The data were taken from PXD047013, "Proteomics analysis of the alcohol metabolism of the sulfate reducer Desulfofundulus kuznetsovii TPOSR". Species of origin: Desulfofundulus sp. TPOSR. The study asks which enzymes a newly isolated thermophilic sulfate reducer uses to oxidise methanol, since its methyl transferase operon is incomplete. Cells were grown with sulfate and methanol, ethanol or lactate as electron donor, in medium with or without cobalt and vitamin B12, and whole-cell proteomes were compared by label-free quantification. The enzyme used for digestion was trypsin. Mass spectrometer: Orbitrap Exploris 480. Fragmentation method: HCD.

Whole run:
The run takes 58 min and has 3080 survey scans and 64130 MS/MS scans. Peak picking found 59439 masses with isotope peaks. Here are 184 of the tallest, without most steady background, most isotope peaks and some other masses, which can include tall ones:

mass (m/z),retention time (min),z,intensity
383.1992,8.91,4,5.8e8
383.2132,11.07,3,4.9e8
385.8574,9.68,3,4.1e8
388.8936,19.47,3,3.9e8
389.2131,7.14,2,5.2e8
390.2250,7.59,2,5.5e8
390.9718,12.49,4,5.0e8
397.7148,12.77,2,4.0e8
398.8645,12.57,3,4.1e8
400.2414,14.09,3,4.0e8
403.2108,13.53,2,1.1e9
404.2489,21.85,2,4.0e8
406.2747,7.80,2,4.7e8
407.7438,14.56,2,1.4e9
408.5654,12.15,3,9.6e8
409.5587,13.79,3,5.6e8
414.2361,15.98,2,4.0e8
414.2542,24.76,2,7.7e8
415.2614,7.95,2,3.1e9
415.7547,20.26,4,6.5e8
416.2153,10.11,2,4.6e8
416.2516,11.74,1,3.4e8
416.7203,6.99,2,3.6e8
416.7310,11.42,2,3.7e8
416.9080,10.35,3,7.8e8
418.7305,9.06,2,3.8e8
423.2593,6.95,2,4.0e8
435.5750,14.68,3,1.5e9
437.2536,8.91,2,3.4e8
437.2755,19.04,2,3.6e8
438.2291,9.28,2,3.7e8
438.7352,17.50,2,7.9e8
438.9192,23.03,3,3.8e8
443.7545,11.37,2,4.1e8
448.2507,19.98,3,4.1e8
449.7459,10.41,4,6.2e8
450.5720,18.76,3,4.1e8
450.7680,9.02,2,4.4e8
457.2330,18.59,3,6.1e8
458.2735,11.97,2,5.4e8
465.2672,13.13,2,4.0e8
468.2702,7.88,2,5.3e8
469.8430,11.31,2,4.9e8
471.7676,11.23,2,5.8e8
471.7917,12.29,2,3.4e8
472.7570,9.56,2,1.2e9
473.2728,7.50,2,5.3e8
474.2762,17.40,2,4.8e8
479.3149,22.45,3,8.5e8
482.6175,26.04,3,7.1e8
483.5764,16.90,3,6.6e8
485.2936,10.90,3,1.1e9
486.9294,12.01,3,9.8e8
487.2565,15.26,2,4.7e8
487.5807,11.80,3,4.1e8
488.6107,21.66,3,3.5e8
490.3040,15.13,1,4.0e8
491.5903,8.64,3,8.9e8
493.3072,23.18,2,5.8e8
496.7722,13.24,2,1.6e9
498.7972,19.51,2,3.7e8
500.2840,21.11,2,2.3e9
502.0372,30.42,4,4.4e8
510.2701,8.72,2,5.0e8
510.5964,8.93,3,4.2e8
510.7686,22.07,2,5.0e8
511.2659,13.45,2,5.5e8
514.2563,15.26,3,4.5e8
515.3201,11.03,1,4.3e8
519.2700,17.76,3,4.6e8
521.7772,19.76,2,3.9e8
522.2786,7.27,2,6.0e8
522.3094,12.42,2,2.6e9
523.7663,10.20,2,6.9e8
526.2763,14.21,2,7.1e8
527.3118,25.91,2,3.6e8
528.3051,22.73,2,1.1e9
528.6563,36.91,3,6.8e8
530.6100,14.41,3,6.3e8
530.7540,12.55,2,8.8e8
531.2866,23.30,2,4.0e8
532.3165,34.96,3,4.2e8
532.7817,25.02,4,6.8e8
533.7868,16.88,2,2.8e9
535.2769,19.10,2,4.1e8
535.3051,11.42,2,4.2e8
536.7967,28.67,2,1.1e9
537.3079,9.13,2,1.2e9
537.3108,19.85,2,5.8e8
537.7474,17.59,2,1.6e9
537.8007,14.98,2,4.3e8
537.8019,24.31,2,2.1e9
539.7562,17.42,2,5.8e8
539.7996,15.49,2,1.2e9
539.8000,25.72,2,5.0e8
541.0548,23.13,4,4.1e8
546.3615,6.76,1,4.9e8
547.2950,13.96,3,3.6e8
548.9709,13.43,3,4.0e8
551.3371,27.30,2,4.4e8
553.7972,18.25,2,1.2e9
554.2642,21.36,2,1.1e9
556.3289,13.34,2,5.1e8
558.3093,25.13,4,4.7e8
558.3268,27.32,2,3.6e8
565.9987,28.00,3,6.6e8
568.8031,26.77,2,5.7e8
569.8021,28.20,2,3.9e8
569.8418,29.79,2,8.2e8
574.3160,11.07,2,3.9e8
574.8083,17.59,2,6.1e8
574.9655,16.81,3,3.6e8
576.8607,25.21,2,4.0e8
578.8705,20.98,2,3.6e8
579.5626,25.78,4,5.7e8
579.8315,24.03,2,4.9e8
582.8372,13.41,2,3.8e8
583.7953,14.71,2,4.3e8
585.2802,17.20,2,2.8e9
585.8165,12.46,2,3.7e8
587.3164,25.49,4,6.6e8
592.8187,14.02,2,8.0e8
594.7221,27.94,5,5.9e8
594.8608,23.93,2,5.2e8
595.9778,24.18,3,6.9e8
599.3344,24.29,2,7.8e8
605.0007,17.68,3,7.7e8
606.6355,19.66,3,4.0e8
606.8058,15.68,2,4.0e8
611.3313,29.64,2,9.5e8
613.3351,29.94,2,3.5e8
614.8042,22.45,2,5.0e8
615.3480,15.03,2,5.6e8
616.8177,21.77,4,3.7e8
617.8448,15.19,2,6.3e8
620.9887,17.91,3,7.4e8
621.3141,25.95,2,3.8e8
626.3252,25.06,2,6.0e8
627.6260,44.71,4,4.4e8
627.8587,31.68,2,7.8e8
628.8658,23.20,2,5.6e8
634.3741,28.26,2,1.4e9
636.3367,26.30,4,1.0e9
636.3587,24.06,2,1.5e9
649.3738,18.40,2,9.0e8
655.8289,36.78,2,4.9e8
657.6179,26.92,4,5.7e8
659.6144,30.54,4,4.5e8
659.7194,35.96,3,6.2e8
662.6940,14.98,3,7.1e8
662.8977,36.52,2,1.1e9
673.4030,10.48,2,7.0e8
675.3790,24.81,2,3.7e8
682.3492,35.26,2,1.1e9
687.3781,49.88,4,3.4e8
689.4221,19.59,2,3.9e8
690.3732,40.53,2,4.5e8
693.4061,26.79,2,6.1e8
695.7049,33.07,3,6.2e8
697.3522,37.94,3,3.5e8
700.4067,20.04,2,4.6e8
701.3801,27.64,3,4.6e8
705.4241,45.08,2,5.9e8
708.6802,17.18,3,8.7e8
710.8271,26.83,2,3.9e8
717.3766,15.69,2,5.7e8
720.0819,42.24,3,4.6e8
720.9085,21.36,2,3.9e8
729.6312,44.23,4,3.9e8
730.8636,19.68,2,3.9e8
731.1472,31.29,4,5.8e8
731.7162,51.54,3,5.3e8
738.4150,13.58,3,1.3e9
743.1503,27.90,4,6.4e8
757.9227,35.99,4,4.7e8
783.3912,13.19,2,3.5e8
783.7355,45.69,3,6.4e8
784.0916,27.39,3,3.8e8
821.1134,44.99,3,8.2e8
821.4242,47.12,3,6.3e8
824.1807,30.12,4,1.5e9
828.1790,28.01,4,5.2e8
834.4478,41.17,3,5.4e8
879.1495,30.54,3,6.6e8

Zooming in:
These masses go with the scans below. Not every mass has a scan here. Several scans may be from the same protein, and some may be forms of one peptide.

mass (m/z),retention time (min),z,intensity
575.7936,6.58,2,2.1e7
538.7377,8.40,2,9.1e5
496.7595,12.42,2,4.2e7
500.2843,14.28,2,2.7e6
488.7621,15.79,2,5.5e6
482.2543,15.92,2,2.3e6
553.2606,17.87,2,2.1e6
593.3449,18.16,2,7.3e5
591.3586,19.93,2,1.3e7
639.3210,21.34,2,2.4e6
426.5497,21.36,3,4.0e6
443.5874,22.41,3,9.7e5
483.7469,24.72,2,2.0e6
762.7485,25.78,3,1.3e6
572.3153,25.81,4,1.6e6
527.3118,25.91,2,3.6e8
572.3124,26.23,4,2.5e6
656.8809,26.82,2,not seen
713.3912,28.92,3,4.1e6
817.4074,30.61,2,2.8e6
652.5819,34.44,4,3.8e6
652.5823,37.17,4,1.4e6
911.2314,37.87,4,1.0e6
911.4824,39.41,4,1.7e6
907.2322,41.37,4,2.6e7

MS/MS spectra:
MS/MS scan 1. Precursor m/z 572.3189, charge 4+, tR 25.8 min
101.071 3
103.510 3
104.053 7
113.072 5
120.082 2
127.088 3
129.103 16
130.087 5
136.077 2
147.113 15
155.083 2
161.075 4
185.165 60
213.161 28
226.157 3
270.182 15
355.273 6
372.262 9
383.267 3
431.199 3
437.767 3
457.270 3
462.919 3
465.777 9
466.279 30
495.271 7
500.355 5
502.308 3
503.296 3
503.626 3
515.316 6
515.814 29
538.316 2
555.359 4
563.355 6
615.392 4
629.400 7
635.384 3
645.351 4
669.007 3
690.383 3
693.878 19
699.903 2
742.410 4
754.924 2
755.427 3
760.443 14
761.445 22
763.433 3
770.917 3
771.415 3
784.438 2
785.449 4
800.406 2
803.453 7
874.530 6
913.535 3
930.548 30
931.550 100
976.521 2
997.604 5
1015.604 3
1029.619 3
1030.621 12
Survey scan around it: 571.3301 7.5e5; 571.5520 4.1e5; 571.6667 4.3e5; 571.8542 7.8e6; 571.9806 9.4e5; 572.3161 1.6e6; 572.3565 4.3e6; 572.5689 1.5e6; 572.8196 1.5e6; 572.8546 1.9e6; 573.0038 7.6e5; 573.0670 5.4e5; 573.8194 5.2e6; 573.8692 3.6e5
Putative peptide: M(+15.99)KLLIMGPPGAGKGTQAEMLVK (prob. 90%)
Interpreted peaks:
693.878: y14^2
129.103: y1-H2O
147.113: y1
104.053: immonium M
803.453: b7
495.271: y15^3
130.087: y1-NH3
645.351: y13^2
742.410: y15^2
785.449: b7-H2O
615.392: b5
771.415: y16^2 13C
101.071: immonium Q
502.308: b4
690.383: y6
462.919: y14^3
770.917: y16^2
976.521: y9

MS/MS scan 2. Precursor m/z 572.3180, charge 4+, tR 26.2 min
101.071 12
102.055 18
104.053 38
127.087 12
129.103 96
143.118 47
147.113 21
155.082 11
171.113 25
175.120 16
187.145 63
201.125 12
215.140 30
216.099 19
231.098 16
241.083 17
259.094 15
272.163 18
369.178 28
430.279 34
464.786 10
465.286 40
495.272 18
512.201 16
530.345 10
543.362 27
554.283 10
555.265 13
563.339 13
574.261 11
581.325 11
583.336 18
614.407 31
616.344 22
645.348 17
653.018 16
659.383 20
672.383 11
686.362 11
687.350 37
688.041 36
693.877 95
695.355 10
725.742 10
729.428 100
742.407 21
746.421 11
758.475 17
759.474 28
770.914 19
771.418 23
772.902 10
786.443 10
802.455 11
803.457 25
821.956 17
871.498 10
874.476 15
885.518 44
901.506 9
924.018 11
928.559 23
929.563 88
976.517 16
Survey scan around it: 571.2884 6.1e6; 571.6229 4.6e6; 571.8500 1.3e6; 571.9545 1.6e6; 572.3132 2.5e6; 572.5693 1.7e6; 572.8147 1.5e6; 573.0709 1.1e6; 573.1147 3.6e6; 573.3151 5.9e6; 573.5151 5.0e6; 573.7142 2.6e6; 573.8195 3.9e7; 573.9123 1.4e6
Same precursor as scan 1 and at about the same time. A modification may sit on another residue here, which would move the fragments between the two sites. Recurring here: that scan's b7, y1, y9, y13^2, y14^2, y15^2, y15^3 and y16^2.
Putative peptide: MKLLIM(+15.99)GPPGAGKGTQAEMLVK (prob. 70%); M(+15.99)KLLIMGPPGAGKGTQAEMLVK (prob. 15%)
Same sequence; the site is what is uncertain.
Interpreted peaks under the best match:
129.103: y1-H2O
693.877: y14^2
104.053: immonium M
803.457: b7
771.418: y16^2 13C
147.113: y1
742.407: y15^2
770.914: y16^2
495.272: y15^3
102.055: immonium E
645.348: y13^2
976.517: y9
101.071: immonium Q
672.383: y6-H2O
581.325: y11^2

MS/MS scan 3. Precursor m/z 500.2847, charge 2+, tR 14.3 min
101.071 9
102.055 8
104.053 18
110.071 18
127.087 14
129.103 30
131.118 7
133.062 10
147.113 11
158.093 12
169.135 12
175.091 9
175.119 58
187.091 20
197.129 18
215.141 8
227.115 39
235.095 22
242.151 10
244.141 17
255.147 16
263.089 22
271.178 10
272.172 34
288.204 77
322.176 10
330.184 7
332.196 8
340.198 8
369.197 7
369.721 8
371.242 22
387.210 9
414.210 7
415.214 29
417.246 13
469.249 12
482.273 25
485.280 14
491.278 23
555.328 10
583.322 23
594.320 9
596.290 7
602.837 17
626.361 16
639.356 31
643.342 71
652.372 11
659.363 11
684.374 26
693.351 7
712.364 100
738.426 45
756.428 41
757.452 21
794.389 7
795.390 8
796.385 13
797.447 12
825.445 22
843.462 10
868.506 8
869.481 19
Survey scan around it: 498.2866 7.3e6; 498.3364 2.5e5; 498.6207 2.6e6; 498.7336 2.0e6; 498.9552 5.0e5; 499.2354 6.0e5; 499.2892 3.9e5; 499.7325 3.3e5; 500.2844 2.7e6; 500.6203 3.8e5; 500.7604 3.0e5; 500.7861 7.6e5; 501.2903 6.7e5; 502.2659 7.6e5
Putative peptide: none found

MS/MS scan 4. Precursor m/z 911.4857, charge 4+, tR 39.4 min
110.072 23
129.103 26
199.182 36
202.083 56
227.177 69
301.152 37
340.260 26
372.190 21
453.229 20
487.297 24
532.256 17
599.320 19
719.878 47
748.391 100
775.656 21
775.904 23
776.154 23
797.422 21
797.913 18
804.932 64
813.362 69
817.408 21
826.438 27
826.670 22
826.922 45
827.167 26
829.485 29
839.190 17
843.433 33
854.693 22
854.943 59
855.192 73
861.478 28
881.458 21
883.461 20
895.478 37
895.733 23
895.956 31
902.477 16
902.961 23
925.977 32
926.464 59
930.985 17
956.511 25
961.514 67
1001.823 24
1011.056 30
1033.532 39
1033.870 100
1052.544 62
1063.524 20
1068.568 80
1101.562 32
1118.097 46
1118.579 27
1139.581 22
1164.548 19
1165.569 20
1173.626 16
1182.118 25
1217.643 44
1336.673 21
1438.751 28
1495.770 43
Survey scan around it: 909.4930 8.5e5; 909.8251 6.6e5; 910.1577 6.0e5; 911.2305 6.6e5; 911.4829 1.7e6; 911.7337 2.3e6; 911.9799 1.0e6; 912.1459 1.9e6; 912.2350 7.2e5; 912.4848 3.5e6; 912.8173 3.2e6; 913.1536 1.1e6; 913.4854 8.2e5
Putative peptide: LLIMGPPGAGKGTQAEMLVKELQITHISTGDMFR via the M+3 peak (prob. 70%); LLIMGPPGAGKGTQAEMLVKELQ(+0.98)ITHISTGDMFR via the M+2 peak (prob. 10%); LLIMGPPGAGKGTQ(+0.98)AEMLVKELQITHISTGDMFR via the M+2 peak (prob. 5%)
The 1 Da shift has two readings: isotope or deamidation.
Interpreted peaks under the best match:
227.177: b2
813.362: y7
1118.097: b22^2
826.922: b17^2
199.182: a2
340.260: b3
110.072: immonium H
453.229: y3
883.461: b18^2
1164.548: y10
532.256: y9^2
1173.626: b23-NH3^2

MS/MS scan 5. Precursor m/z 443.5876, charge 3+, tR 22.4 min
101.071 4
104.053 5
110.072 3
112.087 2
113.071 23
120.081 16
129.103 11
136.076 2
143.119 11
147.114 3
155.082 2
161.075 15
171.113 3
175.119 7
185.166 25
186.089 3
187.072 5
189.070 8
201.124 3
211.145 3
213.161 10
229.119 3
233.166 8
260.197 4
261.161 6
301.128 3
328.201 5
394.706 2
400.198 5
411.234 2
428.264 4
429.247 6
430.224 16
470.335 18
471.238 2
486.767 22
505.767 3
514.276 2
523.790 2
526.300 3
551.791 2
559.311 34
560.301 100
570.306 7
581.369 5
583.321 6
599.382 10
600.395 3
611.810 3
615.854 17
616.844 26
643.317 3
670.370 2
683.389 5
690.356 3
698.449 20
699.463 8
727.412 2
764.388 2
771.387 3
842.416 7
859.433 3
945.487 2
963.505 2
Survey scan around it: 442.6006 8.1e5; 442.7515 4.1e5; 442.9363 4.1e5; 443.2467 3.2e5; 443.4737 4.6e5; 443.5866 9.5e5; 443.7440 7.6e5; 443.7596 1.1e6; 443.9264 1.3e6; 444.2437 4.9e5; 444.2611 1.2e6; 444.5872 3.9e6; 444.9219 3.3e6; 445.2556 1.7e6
Putative peptide: MKLLIM(+15.99)GPPGAGK (prob. 70%); M(+15.99)KLLIMGPPGAGK (prob. 15%)
Same sequence; the site is what is uncertain.
Interpreted peaks under the best match:
129.103: y1-H2O
583.321: y7
429.247: y5
104.053: immonium M
526.300: y6
147.114: y1

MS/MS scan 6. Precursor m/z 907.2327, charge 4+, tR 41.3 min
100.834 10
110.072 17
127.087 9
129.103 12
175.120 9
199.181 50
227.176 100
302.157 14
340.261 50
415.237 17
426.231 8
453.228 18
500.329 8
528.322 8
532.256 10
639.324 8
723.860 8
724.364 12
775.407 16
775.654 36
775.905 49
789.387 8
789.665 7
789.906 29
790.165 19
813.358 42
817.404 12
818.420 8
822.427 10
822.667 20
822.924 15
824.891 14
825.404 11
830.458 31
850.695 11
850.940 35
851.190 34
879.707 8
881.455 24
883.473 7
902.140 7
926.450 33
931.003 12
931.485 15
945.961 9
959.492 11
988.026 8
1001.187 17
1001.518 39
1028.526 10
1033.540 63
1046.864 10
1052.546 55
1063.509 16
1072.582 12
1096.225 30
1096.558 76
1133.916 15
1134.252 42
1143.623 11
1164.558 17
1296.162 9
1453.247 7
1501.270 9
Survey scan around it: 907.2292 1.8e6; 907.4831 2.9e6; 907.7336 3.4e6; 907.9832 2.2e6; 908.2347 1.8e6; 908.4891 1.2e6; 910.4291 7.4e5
Putative peptide: no confident match

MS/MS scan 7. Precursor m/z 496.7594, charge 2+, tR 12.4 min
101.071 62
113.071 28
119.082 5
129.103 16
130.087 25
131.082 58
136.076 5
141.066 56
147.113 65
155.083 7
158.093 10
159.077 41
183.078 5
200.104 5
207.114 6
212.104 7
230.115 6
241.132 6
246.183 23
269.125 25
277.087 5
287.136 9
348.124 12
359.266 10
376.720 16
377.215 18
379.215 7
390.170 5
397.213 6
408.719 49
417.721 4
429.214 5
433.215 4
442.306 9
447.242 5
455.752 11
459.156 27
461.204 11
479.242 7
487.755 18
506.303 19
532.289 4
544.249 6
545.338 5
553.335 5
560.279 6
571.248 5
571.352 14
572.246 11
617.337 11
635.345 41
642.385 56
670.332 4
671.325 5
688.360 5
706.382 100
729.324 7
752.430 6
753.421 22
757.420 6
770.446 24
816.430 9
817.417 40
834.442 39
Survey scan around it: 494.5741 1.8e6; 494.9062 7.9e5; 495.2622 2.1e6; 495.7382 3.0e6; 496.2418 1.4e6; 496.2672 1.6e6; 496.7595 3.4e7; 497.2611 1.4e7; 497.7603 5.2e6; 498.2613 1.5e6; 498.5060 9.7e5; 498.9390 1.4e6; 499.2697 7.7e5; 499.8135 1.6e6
Putative peptide: GTQAEM(+15.99)LVK (prob. 99%)
Interpreted peaks:
706.382: y6
147.113: y1
101.071: immonium Q
131.082: a2
141.066: b2-H2O
642.385: y6-CH4SO
408.719: y7-H2O^2
159.077: b2
635.345: y5
817.417: y7-NH3
834.442: y7
269.125: b3-H2O
130.087: y1-NH3
770.446: y7-CH4SO
246.183: y2
506.303: y4
487.755: precursor-H2O^2
129.103: y1-H2O
348.124: AEM(+15.99) internal
617.337: y5-H2O
359.266: y3
816.430: y7-H2O
287.136: b3
442.306: y4-CH4SO
212.104: TQ-H2O internal
729.324: b7-H2O
230.115: TQ internal
390.170: EM(+15.99)L internal
200.104: QA internal
277.087: EM(+15.99) internal
417.721: y7^2

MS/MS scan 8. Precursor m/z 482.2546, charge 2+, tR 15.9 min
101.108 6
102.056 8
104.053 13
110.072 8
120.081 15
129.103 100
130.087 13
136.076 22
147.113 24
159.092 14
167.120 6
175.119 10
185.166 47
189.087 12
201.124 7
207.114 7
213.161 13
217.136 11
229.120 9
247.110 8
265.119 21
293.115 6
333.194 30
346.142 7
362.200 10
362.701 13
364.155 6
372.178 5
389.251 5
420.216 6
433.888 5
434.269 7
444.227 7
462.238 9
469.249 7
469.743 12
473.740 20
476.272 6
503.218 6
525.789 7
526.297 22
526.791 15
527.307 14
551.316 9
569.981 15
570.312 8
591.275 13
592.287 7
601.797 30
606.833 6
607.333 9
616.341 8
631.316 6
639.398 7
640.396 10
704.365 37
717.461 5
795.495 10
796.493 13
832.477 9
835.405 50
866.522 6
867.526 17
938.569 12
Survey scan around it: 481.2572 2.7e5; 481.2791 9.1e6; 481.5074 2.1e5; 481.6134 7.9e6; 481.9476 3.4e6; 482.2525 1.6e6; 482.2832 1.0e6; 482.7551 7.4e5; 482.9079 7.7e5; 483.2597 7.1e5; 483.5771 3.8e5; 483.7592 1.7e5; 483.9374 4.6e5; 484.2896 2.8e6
Putative peptide: KMIEEWK (prob. 99%)
Interpreted peaks:
129.103: y1-H2O
835.405: y6
704.365: y5
333.194: y2
147.113: y1
473.740: precursor-NH3^2
159.092: immonium W
104.053: immonium M
591.275: y4
130.087: y1-NH3
462.238: y3
102.056: immonium E
444.227: y3-H2O
101.108: a1
631.316: b5
503.218: MIEE internal
372.178: IEE internal

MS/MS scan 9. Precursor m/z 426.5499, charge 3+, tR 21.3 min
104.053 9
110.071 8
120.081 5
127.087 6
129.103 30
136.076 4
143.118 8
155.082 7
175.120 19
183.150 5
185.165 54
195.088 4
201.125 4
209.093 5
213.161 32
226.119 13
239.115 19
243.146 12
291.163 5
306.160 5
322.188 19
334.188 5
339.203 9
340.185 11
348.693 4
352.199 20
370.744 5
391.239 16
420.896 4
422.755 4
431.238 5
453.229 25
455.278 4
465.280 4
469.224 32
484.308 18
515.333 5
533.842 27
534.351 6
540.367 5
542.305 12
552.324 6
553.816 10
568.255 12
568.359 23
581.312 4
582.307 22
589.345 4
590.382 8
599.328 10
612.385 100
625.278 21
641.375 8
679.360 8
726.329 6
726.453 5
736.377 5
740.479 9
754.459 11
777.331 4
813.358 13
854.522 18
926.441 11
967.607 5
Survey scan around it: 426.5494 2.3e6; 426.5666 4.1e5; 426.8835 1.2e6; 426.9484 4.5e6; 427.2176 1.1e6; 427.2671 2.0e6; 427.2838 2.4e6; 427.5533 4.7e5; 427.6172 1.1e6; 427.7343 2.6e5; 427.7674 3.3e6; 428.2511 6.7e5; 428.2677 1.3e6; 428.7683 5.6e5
Putative peptide: ITHISTGDMFR (prob. 99%)
Interpreted peaks:
453.229: y3
625.278: y5
352.199: b3
322.188: y2
175.120: y1
813.358: y7
568.255: y4
926.441: y8
104.053: immonium M
110.071: immonium H
726.329: y6
334.188: b3-H2O
120.081: immonium F
465.280: b4

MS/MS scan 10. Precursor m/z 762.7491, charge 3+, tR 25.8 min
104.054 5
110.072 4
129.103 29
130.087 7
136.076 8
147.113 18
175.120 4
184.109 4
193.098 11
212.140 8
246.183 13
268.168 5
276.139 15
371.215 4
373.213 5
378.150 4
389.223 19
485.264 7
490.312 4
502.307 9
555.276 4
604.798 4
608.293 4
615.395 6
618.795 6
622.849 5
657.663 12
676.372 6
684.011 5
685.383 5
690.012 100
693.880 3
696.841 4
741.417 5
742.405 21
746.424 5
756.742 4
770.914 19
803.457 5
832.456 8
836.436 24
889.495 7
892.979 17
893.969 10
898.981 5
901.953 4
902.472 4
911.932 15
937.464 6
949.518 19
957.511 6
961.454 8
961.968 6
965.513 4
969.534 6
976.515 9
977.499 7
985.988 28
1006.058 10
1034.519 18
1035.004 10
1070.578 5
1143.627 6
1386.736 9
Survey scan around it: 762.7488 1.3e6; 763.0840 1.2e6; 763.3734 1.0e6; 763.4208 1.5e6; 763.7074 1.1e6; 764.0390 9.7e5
Same neutral mass as scan 1, in a different charge state and at about the same time. The peaks in common include that scan's b4, b5, b7, y1, y9, y14^2, y15^2 and y16^2.
Putative peptide: M(+15.99)KLLIMGPPGAGKGTQAEMLVK (prob. 90%)
Interpreted peaks:
129.103: y1-H2O
836.436: y17^2
742.405: y15^2
949.518: y19^2
770.914: y16^2
389.223: b3
147.113: y1
892.979: y18^2
276.139: b2
246.183: y2
1006.058: y20^2
976.515: y9
1386.736: y14
502.307: b4
212.140: b2-CH4SO
130.087: y1-NH3
1143.627: y11-H2O
615.395: b5
104.054: immonium M
741.417: precursor-CH4SO^3
898.981: b18^2
1070.578: b21^2
746.424: b6
803.457: b7
756.742: precursor-H2O^3
490.312: y4
902.472: y8-NH3
371.215: b3-H2O
693.880: y14^2

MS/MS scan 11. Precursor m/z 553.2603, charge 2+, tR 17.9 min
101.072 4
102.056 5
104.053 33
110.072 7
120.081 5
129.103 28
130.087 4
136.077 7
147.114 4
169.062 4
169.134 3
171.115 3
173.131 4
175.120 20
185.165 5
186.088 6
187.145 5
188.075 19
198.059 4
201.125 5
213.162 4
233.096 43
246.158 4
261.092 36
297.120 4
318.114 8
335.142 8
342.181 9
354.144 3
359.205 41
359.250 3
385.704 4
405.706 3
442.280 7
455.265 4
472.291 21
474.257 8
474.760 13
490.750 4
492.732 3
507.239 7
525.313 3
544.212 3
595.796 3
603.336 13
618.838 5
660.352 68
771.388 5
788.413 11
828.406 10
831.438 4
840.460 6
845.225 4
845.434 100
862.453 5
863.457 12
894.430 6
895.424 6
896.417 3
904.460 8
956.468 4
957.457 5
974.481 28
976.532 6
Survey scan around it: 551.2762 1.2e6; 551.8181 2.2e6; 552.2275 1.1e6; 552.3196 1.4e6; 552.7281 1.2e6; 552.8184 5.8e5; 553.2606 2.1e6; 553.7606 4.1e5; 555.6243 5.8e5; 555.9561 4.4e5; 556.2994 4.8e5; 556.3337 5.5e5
Putative peptide: MEGQGMLPSR (prob. 99%)
Interpreted peaks:
845.434: y8
660.352: y6
233.096: a2
359.205: y3
261.092: b2
104.053: immonium M
974.481: y9
472.291: y4
175.120: y1
603.336: y5
788.413: y7
828.406: y8-NH3
342.181: y3-NH3
318.114: b3
186.088: GQ internal
102.056: immonium E
957.457: y9-NH3
771.388: y7-NH3
956.468: y9-H2O
455.265: y4-NH3
385.704: y7-H2O^2
101.072: immonium Q

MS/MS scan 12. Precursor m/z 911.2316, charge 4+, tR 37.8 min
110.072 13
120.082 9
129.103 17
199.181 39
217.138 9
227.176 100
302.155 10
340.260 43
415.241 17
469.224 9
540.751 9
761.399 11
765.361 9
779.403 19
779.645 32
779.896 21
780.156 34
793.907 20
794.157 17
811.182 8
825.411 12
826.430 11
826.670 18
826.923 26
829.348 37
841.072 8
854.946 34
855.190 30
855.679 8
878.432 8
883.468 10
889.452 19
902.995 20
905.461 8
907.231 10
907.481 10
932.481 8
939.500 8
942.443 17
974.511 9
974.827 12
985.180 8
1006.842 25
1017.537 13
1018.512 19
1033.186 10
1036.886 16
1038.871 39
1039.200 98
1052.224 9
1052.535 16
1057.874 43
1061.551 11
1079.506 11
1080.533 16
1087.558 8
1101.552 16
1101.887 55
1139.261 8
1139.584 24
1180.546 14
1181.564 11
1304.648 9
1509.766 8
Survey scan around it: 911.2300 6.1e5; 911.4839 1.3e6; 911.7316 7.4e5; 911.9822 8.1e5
Putative peptide: not identified

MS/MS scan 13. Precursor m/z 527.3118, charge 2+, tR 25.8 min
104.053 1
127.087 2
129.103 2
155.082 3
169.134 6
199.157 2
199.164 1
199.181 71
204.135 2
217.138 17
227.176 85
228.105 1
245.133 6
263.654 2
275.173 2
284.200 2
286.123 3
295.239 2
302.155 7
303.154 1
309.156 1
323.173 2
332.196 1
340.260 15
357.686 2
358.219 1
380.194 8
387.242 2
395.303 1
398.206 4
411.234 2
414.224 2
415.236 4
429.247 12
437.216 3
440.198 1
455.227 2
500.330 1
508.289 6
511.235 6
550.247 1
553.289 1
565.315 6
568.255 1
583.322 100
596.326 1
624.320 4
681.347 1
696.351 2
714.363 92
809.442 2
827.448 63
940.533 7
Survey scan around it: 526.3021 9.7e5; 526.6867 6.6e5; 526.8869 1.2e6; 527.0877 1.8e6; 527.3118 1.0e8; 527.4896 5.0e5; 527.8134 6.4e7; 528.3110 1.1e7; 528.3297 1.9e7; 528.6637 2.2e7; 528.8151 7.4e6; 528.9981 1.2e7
Putative peptide: LLIMGPPGAGK (prob. 99%)
Interpreted peaks:
583.322: y7
714.363: y8
227.176: b2
199.181: a2
827.448: y9
217.138: IM-CO internal
340.260: b3
429.247: y5
380.194: PPGAG internal
940.533: y10
302.155: IMG internal
245.133: IM internal
415.236: LIMG internal
155.082: GP internal
286.123: MGP internal
357.686: y8^2
204.135: y2
323.173: PPGA internal
275.173: y3
127.087: GP-CO internal
263.654: y6^2
414.224: y9^2
129.103: y1-H2O
358.219: LIM internal
332.196: y4
104.053: immonium M
309.156: GPPG internal

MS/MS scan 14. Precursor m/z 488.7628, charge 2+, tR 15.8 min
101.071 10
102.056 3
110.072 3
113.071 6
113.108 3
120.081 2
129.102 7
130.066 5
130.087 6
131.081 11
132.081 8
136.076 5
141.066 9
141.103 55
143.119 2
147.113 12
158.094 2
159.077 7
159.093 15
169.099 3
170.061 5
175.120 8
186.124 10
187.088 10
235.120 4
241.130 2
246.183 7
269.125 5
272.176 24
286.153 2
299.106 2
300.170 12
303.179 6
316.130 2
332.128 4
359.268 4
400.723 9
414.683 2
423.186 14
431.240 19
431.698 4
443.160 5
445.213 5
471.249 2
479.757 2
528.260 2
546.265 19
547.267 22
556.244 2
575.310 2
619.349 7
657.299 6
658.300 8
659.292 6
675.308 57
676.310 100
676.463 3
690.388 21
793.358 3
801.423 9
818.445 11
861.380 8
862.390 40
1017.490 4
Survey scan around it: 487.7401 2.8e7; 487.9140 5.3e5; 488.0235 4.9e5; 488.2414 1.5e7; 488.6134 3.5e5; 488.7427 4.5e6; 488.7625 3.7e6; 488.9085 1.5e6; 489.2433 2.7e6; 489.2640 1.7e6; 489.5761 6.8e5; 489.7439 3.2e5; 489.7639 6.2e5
Compared with scan 7, this peptide measures about 15.99 Da lighter. The peaks in common include scan 7's b2, y1, y2 and y3. Moved by the same mass: scan 7's y5 to 619.349, y6 to 690.388, y7 to 818.445.
Putative peptide: GTQAEMLVK (prob. 99%)
Interpreted peaks:
690.388: y6
147.113: y1
818.445: y7
131.081: a2
101.071: immonium Q
801.423: y7-NH3
141.066: b2-H2O
400.723: y7-H2O^2
619.349: y5
246.183: y2
159.077: b2
129.102: y1-H2O
130.087: y1-NH3
269.125: b3-H2O
359.268: y3
102.056: immonium E
479.757: precursor-H2O^2

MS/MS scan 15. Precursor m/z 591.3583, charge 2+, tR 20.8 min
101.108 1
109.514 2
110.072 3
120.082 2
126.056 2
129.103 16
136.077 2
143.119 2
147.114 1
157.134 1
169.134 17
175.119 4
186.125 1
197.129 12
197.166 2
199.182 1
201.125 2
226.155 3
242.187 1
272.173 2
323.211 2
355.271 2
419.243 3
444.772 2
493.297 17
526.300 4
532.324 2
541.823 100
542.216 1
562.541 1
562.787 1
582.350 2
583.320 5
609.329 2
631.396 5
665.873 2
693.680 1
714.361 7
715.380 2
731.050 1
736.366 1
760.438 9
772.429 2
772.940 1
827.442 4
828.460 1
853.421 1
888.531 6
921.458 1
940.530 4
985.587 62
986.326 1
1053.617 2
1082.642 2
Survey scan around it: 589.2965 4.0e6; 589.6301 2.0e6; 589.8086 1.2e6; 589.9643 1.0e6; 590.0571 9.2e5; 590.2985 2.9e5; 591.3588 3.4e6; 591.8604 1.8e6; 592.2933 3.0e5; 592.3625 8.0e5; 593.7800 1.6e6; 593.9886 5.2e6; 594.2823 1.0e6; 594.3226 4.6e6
Relative to scan 13, the neutral mass is about 128.09 Da heavier. Shared peaks include scan 13's y7, y8, y9 and y10. Shifted by that mass: scan 13's b2 to 355.271 (b3 here).
Putative peptide: KLLIMGPPGAGK (prob. 90%)
Interpreted peaks:
129.103: y1-H2O
714.361: y8
583.320: y7
940.530: y10
526.300: y6
827.442: y9
582.350: precursor-H2O^2
1053.617: y11
355.271: b3
147.114: y1
242.187: b2
101.108: a1
186.125: y2-H2O
Likely interfering peptide: VPPKEVLFPR (2+), giving y1 175.119, b2 197.129, y2 272.173, y3 419.243, y4 532.324, y5 631.396, y6 760.438, y7 888.531, y8 985.587, y9 1082.642

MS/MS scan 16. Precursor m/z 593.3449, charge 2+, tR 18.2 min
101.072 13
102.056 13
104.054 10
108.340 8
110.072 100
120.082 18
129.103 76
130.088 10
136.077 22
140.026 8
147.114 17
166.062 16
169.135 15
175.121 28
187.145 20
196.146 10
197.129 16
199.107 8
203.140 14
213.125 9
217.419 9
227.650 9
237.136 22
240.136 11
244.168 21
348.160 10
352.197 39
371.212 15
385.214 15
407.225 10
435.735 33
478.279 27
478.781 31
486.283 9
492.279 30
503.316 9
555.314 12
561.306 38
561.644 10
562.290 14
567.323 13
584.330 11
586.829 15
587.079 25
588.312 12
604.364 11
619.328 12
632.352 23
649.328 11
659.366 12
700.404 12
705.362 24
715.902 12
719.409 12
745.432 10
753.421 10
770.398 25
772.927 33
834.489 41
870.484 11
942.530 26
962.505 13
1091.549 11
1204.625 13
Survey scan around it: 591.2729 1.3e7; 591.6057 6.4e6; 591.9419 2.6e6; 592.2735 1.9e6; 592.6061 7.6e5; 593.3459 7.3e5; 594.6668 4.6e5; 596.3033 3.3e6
Putative peptide: no reliable match

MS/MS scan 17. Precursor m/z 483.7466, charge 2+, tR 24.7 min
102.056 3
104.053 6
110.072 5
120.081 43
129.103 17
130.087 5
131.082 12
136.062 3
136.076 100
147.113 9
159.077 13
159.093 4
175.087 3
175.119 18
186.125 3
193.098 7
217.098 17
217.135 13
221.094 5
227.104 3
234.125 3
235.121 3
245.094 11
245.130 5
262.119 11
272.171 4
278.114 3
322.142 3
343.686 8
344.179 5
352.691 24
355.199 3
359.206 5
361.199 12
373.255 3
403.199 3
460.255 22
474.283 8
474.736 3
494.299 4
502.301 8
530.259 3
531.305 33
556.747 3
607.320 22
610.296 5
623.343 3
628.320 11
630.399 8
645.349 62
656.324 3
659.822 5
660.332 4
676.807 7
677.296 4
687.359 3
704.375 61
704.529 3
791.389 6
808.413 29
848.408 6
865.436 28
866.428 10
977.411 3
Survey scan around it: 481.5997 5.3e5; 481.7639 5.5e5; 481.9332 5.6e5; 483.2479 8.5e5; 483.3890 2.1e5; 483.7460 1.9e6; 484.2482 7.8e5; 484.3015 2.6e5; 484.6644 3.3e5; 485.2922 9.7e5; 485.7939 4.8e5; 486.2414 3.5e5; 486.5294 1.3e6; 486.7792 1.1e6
Putative peptide: TGYNGLWR (prob. 99%)
Interpreted peaks:
136.076: immonium Y
645.349: y5
531.305: y4
808.413: y6
865.436: y7
175.119: y1
159.077: b2
131.082: a2
361.199: y2
628.320: y5-NH3
474.283: y3
193.098: GY-CO internal
848.408: y7-NH3
791.389: y6-NH3
221.094: GY internal
159.093: immonium W
474.736: precursor-H2O^2
322.142: b3
278.114: YN internal

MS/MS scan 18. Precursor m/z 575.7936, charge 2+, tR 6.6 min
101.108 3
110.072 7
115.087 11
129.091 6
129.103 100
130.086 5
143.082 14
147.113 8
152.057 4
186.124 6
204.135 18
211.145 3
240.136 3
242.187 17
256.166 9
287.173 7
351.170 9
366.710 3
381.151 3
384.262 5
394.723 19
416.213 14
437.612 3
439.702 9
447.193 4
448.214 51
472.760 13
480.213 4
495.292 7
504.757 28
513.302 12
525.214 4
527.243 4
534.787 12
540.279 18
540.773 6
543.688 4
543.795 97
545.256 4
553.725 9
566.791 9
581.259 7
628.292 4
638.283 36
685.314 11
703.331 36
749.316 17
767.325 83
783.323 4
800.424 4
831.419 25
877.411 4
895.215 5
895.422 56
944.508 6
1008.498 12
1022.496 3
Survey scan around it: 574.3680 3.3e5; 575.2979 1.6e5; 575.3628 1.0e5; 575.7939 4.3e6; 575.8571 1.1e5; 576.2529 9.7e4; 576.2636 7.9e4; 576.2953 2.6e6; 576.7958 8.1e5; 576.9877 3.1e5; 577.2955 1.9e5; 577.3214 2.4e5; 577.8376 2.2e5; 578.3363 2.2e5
Putative peptide: AAIKEGTEM(+15.99)GK (prob. 99%)
Interpreted peaks:
129.103: y1-H2O
543.795: precursor-CH4SO^2
767.325: y7
895.422: y8
448.214: y8^2
703.331: y7-CH4SO
638.283: y6
504.757: y9^2
831.419: y8-CH4SO
540.279: y10^2
204.135: y2
242.187: IK internal
749.316: y7-H2O
143.082: b2
416.213: y4-CH4SO
472.760: y9-CH4SO^2
513.302: b5
1008.498: y9
115.087: a2
351.170: y3
256.166: b3
439.702: y8-NH3^2
566.791: precursor-H2O^2
147.113: y1
287.173: y3-CH4SO
495.292: b5-H2O
581.259: y5
944.508: y9-CH4SO
186.124: y2-H2O
130.086: y1-NH3
384.262: b4
800.424: b8
877.411: y8-H2O
480.213: y4
101.108: immonium K

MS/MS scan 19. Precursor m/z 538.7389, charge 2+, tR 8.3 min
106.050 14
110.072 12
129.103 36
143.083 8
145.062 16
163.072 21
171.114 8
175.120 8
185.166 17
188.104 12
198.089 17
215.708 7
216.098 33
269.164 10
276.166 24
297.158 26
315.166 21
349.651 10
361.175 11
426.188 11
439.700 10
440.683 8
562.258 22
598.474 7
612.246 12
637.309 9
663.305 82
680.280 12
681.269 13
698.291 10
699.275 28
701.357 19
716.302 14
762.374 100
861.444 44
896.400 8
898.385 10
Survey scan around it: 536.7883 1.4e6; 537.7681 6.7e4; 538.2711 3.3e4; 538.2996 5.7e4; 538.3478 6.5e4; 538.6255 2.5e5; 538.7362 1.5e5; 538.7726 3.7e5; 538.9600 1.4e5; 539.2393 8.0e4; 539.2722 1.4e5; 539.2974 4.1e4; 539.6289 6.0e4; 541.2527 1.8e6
Putative peptide: QYEHASPTGS (prob. 75%); anything else (prob. 25%)
Interpreted peaks:
699.275: b6-NH3
163.072: y2
145.062: y2-H2O
106.050: y1
716.302: b6
612.246: b5-NH3
110.072: immonium H
361.175: y4
349.651: b6-H2O^2
698.291: b6-H2O
896.400: b8-H2O

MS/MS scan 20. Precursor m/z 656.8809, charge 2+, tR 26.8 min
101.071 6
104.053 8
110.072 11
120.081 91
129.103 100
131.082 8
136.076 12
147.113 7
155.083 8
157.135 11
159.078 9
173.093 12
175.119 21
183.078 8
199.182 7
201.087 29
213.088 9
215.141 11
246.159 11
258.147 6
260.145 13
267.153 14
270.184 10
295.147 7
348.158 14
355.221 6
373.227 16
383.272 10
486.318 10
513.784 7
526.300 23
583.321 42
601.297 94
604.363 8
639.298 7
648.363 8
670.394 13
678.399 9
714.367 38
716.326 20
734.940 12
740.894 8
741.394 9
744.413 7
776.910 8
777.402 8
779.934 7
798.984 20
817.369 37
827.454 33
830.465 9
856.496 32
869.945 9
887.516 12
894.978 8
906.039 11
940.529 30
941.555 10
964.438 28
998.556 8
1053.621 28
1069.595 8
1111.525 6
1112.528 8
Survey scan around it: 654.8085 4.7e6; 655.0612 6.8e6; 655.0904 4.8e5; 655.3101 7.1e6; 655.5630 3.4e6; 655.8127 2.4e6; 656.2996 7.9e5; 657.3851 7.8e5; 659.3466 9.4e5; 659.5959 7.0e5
Relative to scan 15, the neutral mass is about 131.05 Da heavier. Shared peaks include scan 15's y1, y6, y7, y8, y9, y10 and y11. Moved by the same mass: that scan's b2 to 373.227 (b3 here), b3 to 486.318 (b4 here).
Putative peptide: MKLLIMGPPGAGK (prob. 99%)
Interpreted peaks:
129.103: y1-H2O
583.321: y7
714.367: y8
827.454: y9
940.529: y10
1053.621: y11
526.300: y6
373.227: b3
260.145: b2
486.318: b4
104.053: immonium M
648.363: precursor-NH3^2
147.113: y1
355.221: b3-H2O
258.147: y3-NH3

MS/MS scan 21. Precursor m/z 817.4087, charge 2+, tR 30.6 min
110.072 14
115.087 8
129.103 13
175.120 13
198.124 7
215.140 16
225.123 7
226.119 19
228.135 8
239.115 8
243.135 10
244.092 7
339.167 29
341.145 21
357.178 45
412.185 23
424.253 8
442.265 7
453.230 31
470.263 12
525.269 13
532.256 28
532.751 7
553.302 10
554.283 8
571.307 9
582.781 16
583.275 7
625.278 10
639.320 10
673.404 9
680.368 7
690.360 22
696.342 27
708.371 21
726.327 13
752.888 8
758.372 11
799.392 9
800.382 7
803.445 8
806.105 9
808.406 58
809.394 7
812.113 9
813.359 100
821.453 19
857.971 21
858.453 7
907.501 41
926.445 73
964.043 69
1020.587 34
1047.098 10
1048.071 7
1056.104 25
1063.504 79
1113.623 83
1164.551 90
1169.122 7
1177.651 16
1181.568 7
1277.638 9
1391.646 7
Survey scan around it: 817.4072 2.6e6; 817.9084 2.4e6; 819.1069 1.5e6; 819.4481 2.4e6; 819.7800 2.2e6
Putative peptide: no peptide assigned

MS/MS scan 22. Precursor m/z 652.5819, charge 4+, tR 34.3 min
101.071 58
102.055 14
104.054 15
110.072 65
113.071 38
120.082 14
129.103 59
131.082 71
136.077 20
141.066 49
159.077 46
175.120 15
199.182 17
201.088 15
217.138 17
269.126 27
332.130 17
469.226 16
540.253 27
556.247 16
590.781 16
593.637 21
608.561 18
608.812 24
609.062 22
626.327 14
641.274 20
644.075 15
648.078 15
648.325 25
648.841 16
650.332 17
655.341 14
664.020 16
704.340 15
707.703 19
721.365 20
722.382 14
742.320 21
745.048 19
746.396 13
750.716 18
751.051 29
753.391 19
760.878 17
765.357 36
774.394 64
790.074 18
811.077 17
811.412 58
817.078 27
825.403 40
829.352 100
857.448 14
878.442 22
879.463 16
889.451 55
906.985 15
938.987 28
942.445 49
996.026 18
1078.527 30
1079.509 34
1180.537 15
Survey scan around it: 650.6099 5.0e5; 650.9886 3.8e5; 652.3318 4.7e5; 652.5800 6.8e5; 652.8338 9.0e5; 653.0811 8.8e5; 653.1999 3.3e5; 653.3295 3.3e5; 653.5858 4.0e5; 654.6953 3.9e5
Putative peptide: none found

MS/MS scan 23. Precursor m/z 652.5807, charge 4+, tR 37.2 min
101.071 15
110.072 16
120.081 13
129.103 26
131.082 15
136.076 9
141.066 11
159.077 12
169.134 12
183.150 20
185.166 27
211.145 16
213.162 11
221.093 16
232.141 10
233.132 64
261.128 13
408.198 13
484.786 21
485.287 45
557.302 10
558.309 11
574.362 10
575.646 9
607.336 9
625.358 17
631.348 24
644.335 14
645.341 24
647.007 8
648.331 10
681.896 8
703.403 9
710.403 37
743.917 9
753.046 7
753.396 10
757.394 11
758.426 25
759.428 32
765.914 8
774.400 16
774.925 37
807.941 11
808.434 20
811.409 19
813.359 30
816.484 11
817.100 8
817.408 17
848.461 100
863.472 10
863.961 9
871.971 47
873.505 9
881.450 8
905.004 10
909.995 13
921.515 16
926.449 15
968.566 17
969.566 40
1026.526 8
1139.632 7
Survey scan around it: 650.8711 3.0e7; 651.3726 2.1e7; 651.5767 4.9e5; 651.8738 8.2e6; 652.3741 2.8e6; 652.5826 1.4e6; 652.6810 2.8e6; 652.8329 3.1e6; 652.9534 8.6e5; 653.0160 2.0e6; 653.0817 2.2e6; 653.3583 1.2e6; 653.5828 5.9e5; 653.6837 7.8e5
Putative peptide: no confident match

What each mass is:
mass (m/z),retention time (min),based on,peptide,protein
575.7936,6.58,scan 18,AAIKEGTEM(+15.99)GK,adk
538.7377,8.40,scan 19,QYEHASPTGS (uncertain),"ABC-2 type transport system permease protein (A0A1M6HZP4), if the peptide is right"
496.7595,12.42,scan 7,GTQAEM(+15.99)LVK,adk
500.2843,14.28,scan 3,unknown,-
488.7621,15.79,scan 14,GTQAEMLVK,adk
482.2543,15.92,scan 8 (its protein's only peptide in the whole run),KMIEEWK,Tetratricopeptide repeat-containing protein (A0A1M6D950) (rests on one peptide)
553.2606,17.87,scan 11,MEGQGMLPSR,ABC-2 type transport system permease protein (A0A1M6HZP4)
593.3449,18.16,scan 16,unknown,-
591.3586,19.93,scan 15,KLLIMGPPGAGK,adk
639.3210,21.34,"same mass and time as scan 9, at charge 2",ITHISTGDMFR,a variant or close relative of adk
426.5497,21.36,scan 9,ITHISTGDMFR,a variant or close relative of adk
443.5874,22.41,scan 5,MKLLIM(+15.99)GPPGAGK (site uncertain),adk
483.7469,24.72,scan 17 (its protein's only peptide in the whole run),TGYNGLWR,Site-specific DNA-methyltransferase (adenine-specific) (A0A1M6L0U3) (rests on one peptide)
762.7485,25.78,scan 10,M(+15.99)KLLIMGPPGAGKGTQAEMLVK,adk
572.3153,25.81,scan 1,M(+15.99)KLLIMGPPGAGKGTQAEMLVK,adk
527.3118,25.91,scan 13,LLIMGPPGAGK,adk
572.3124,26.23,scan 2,MKLLIM(+15.99)GPPGAGKGTQAEMLVK (site uncertain),adk
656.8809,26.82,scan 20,MKLLIMGPPGAGK,adk
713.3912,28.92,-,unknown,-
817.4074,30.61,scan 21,unknown,-
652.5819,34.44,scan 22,unknown,-
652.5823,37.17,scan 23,unknown,-
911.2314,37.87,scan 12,unknown,-
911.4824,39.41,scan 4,LLIMGPPGAGKGTQAEMLVKELQITHISTGDMFR via the M+3 peak (uncertain),a variant or close relative of adk
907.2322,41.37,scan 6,unknown,-

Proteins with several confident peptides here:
- Scans 1, 2, 4, 5, 7, 9, 10, 13, 14, 15, 18 and 20: 8 peptides of Adenylate kinase (adk, A0A1M6DJV5, Desulfofundulus thermosubterraneus) or of its close relatives.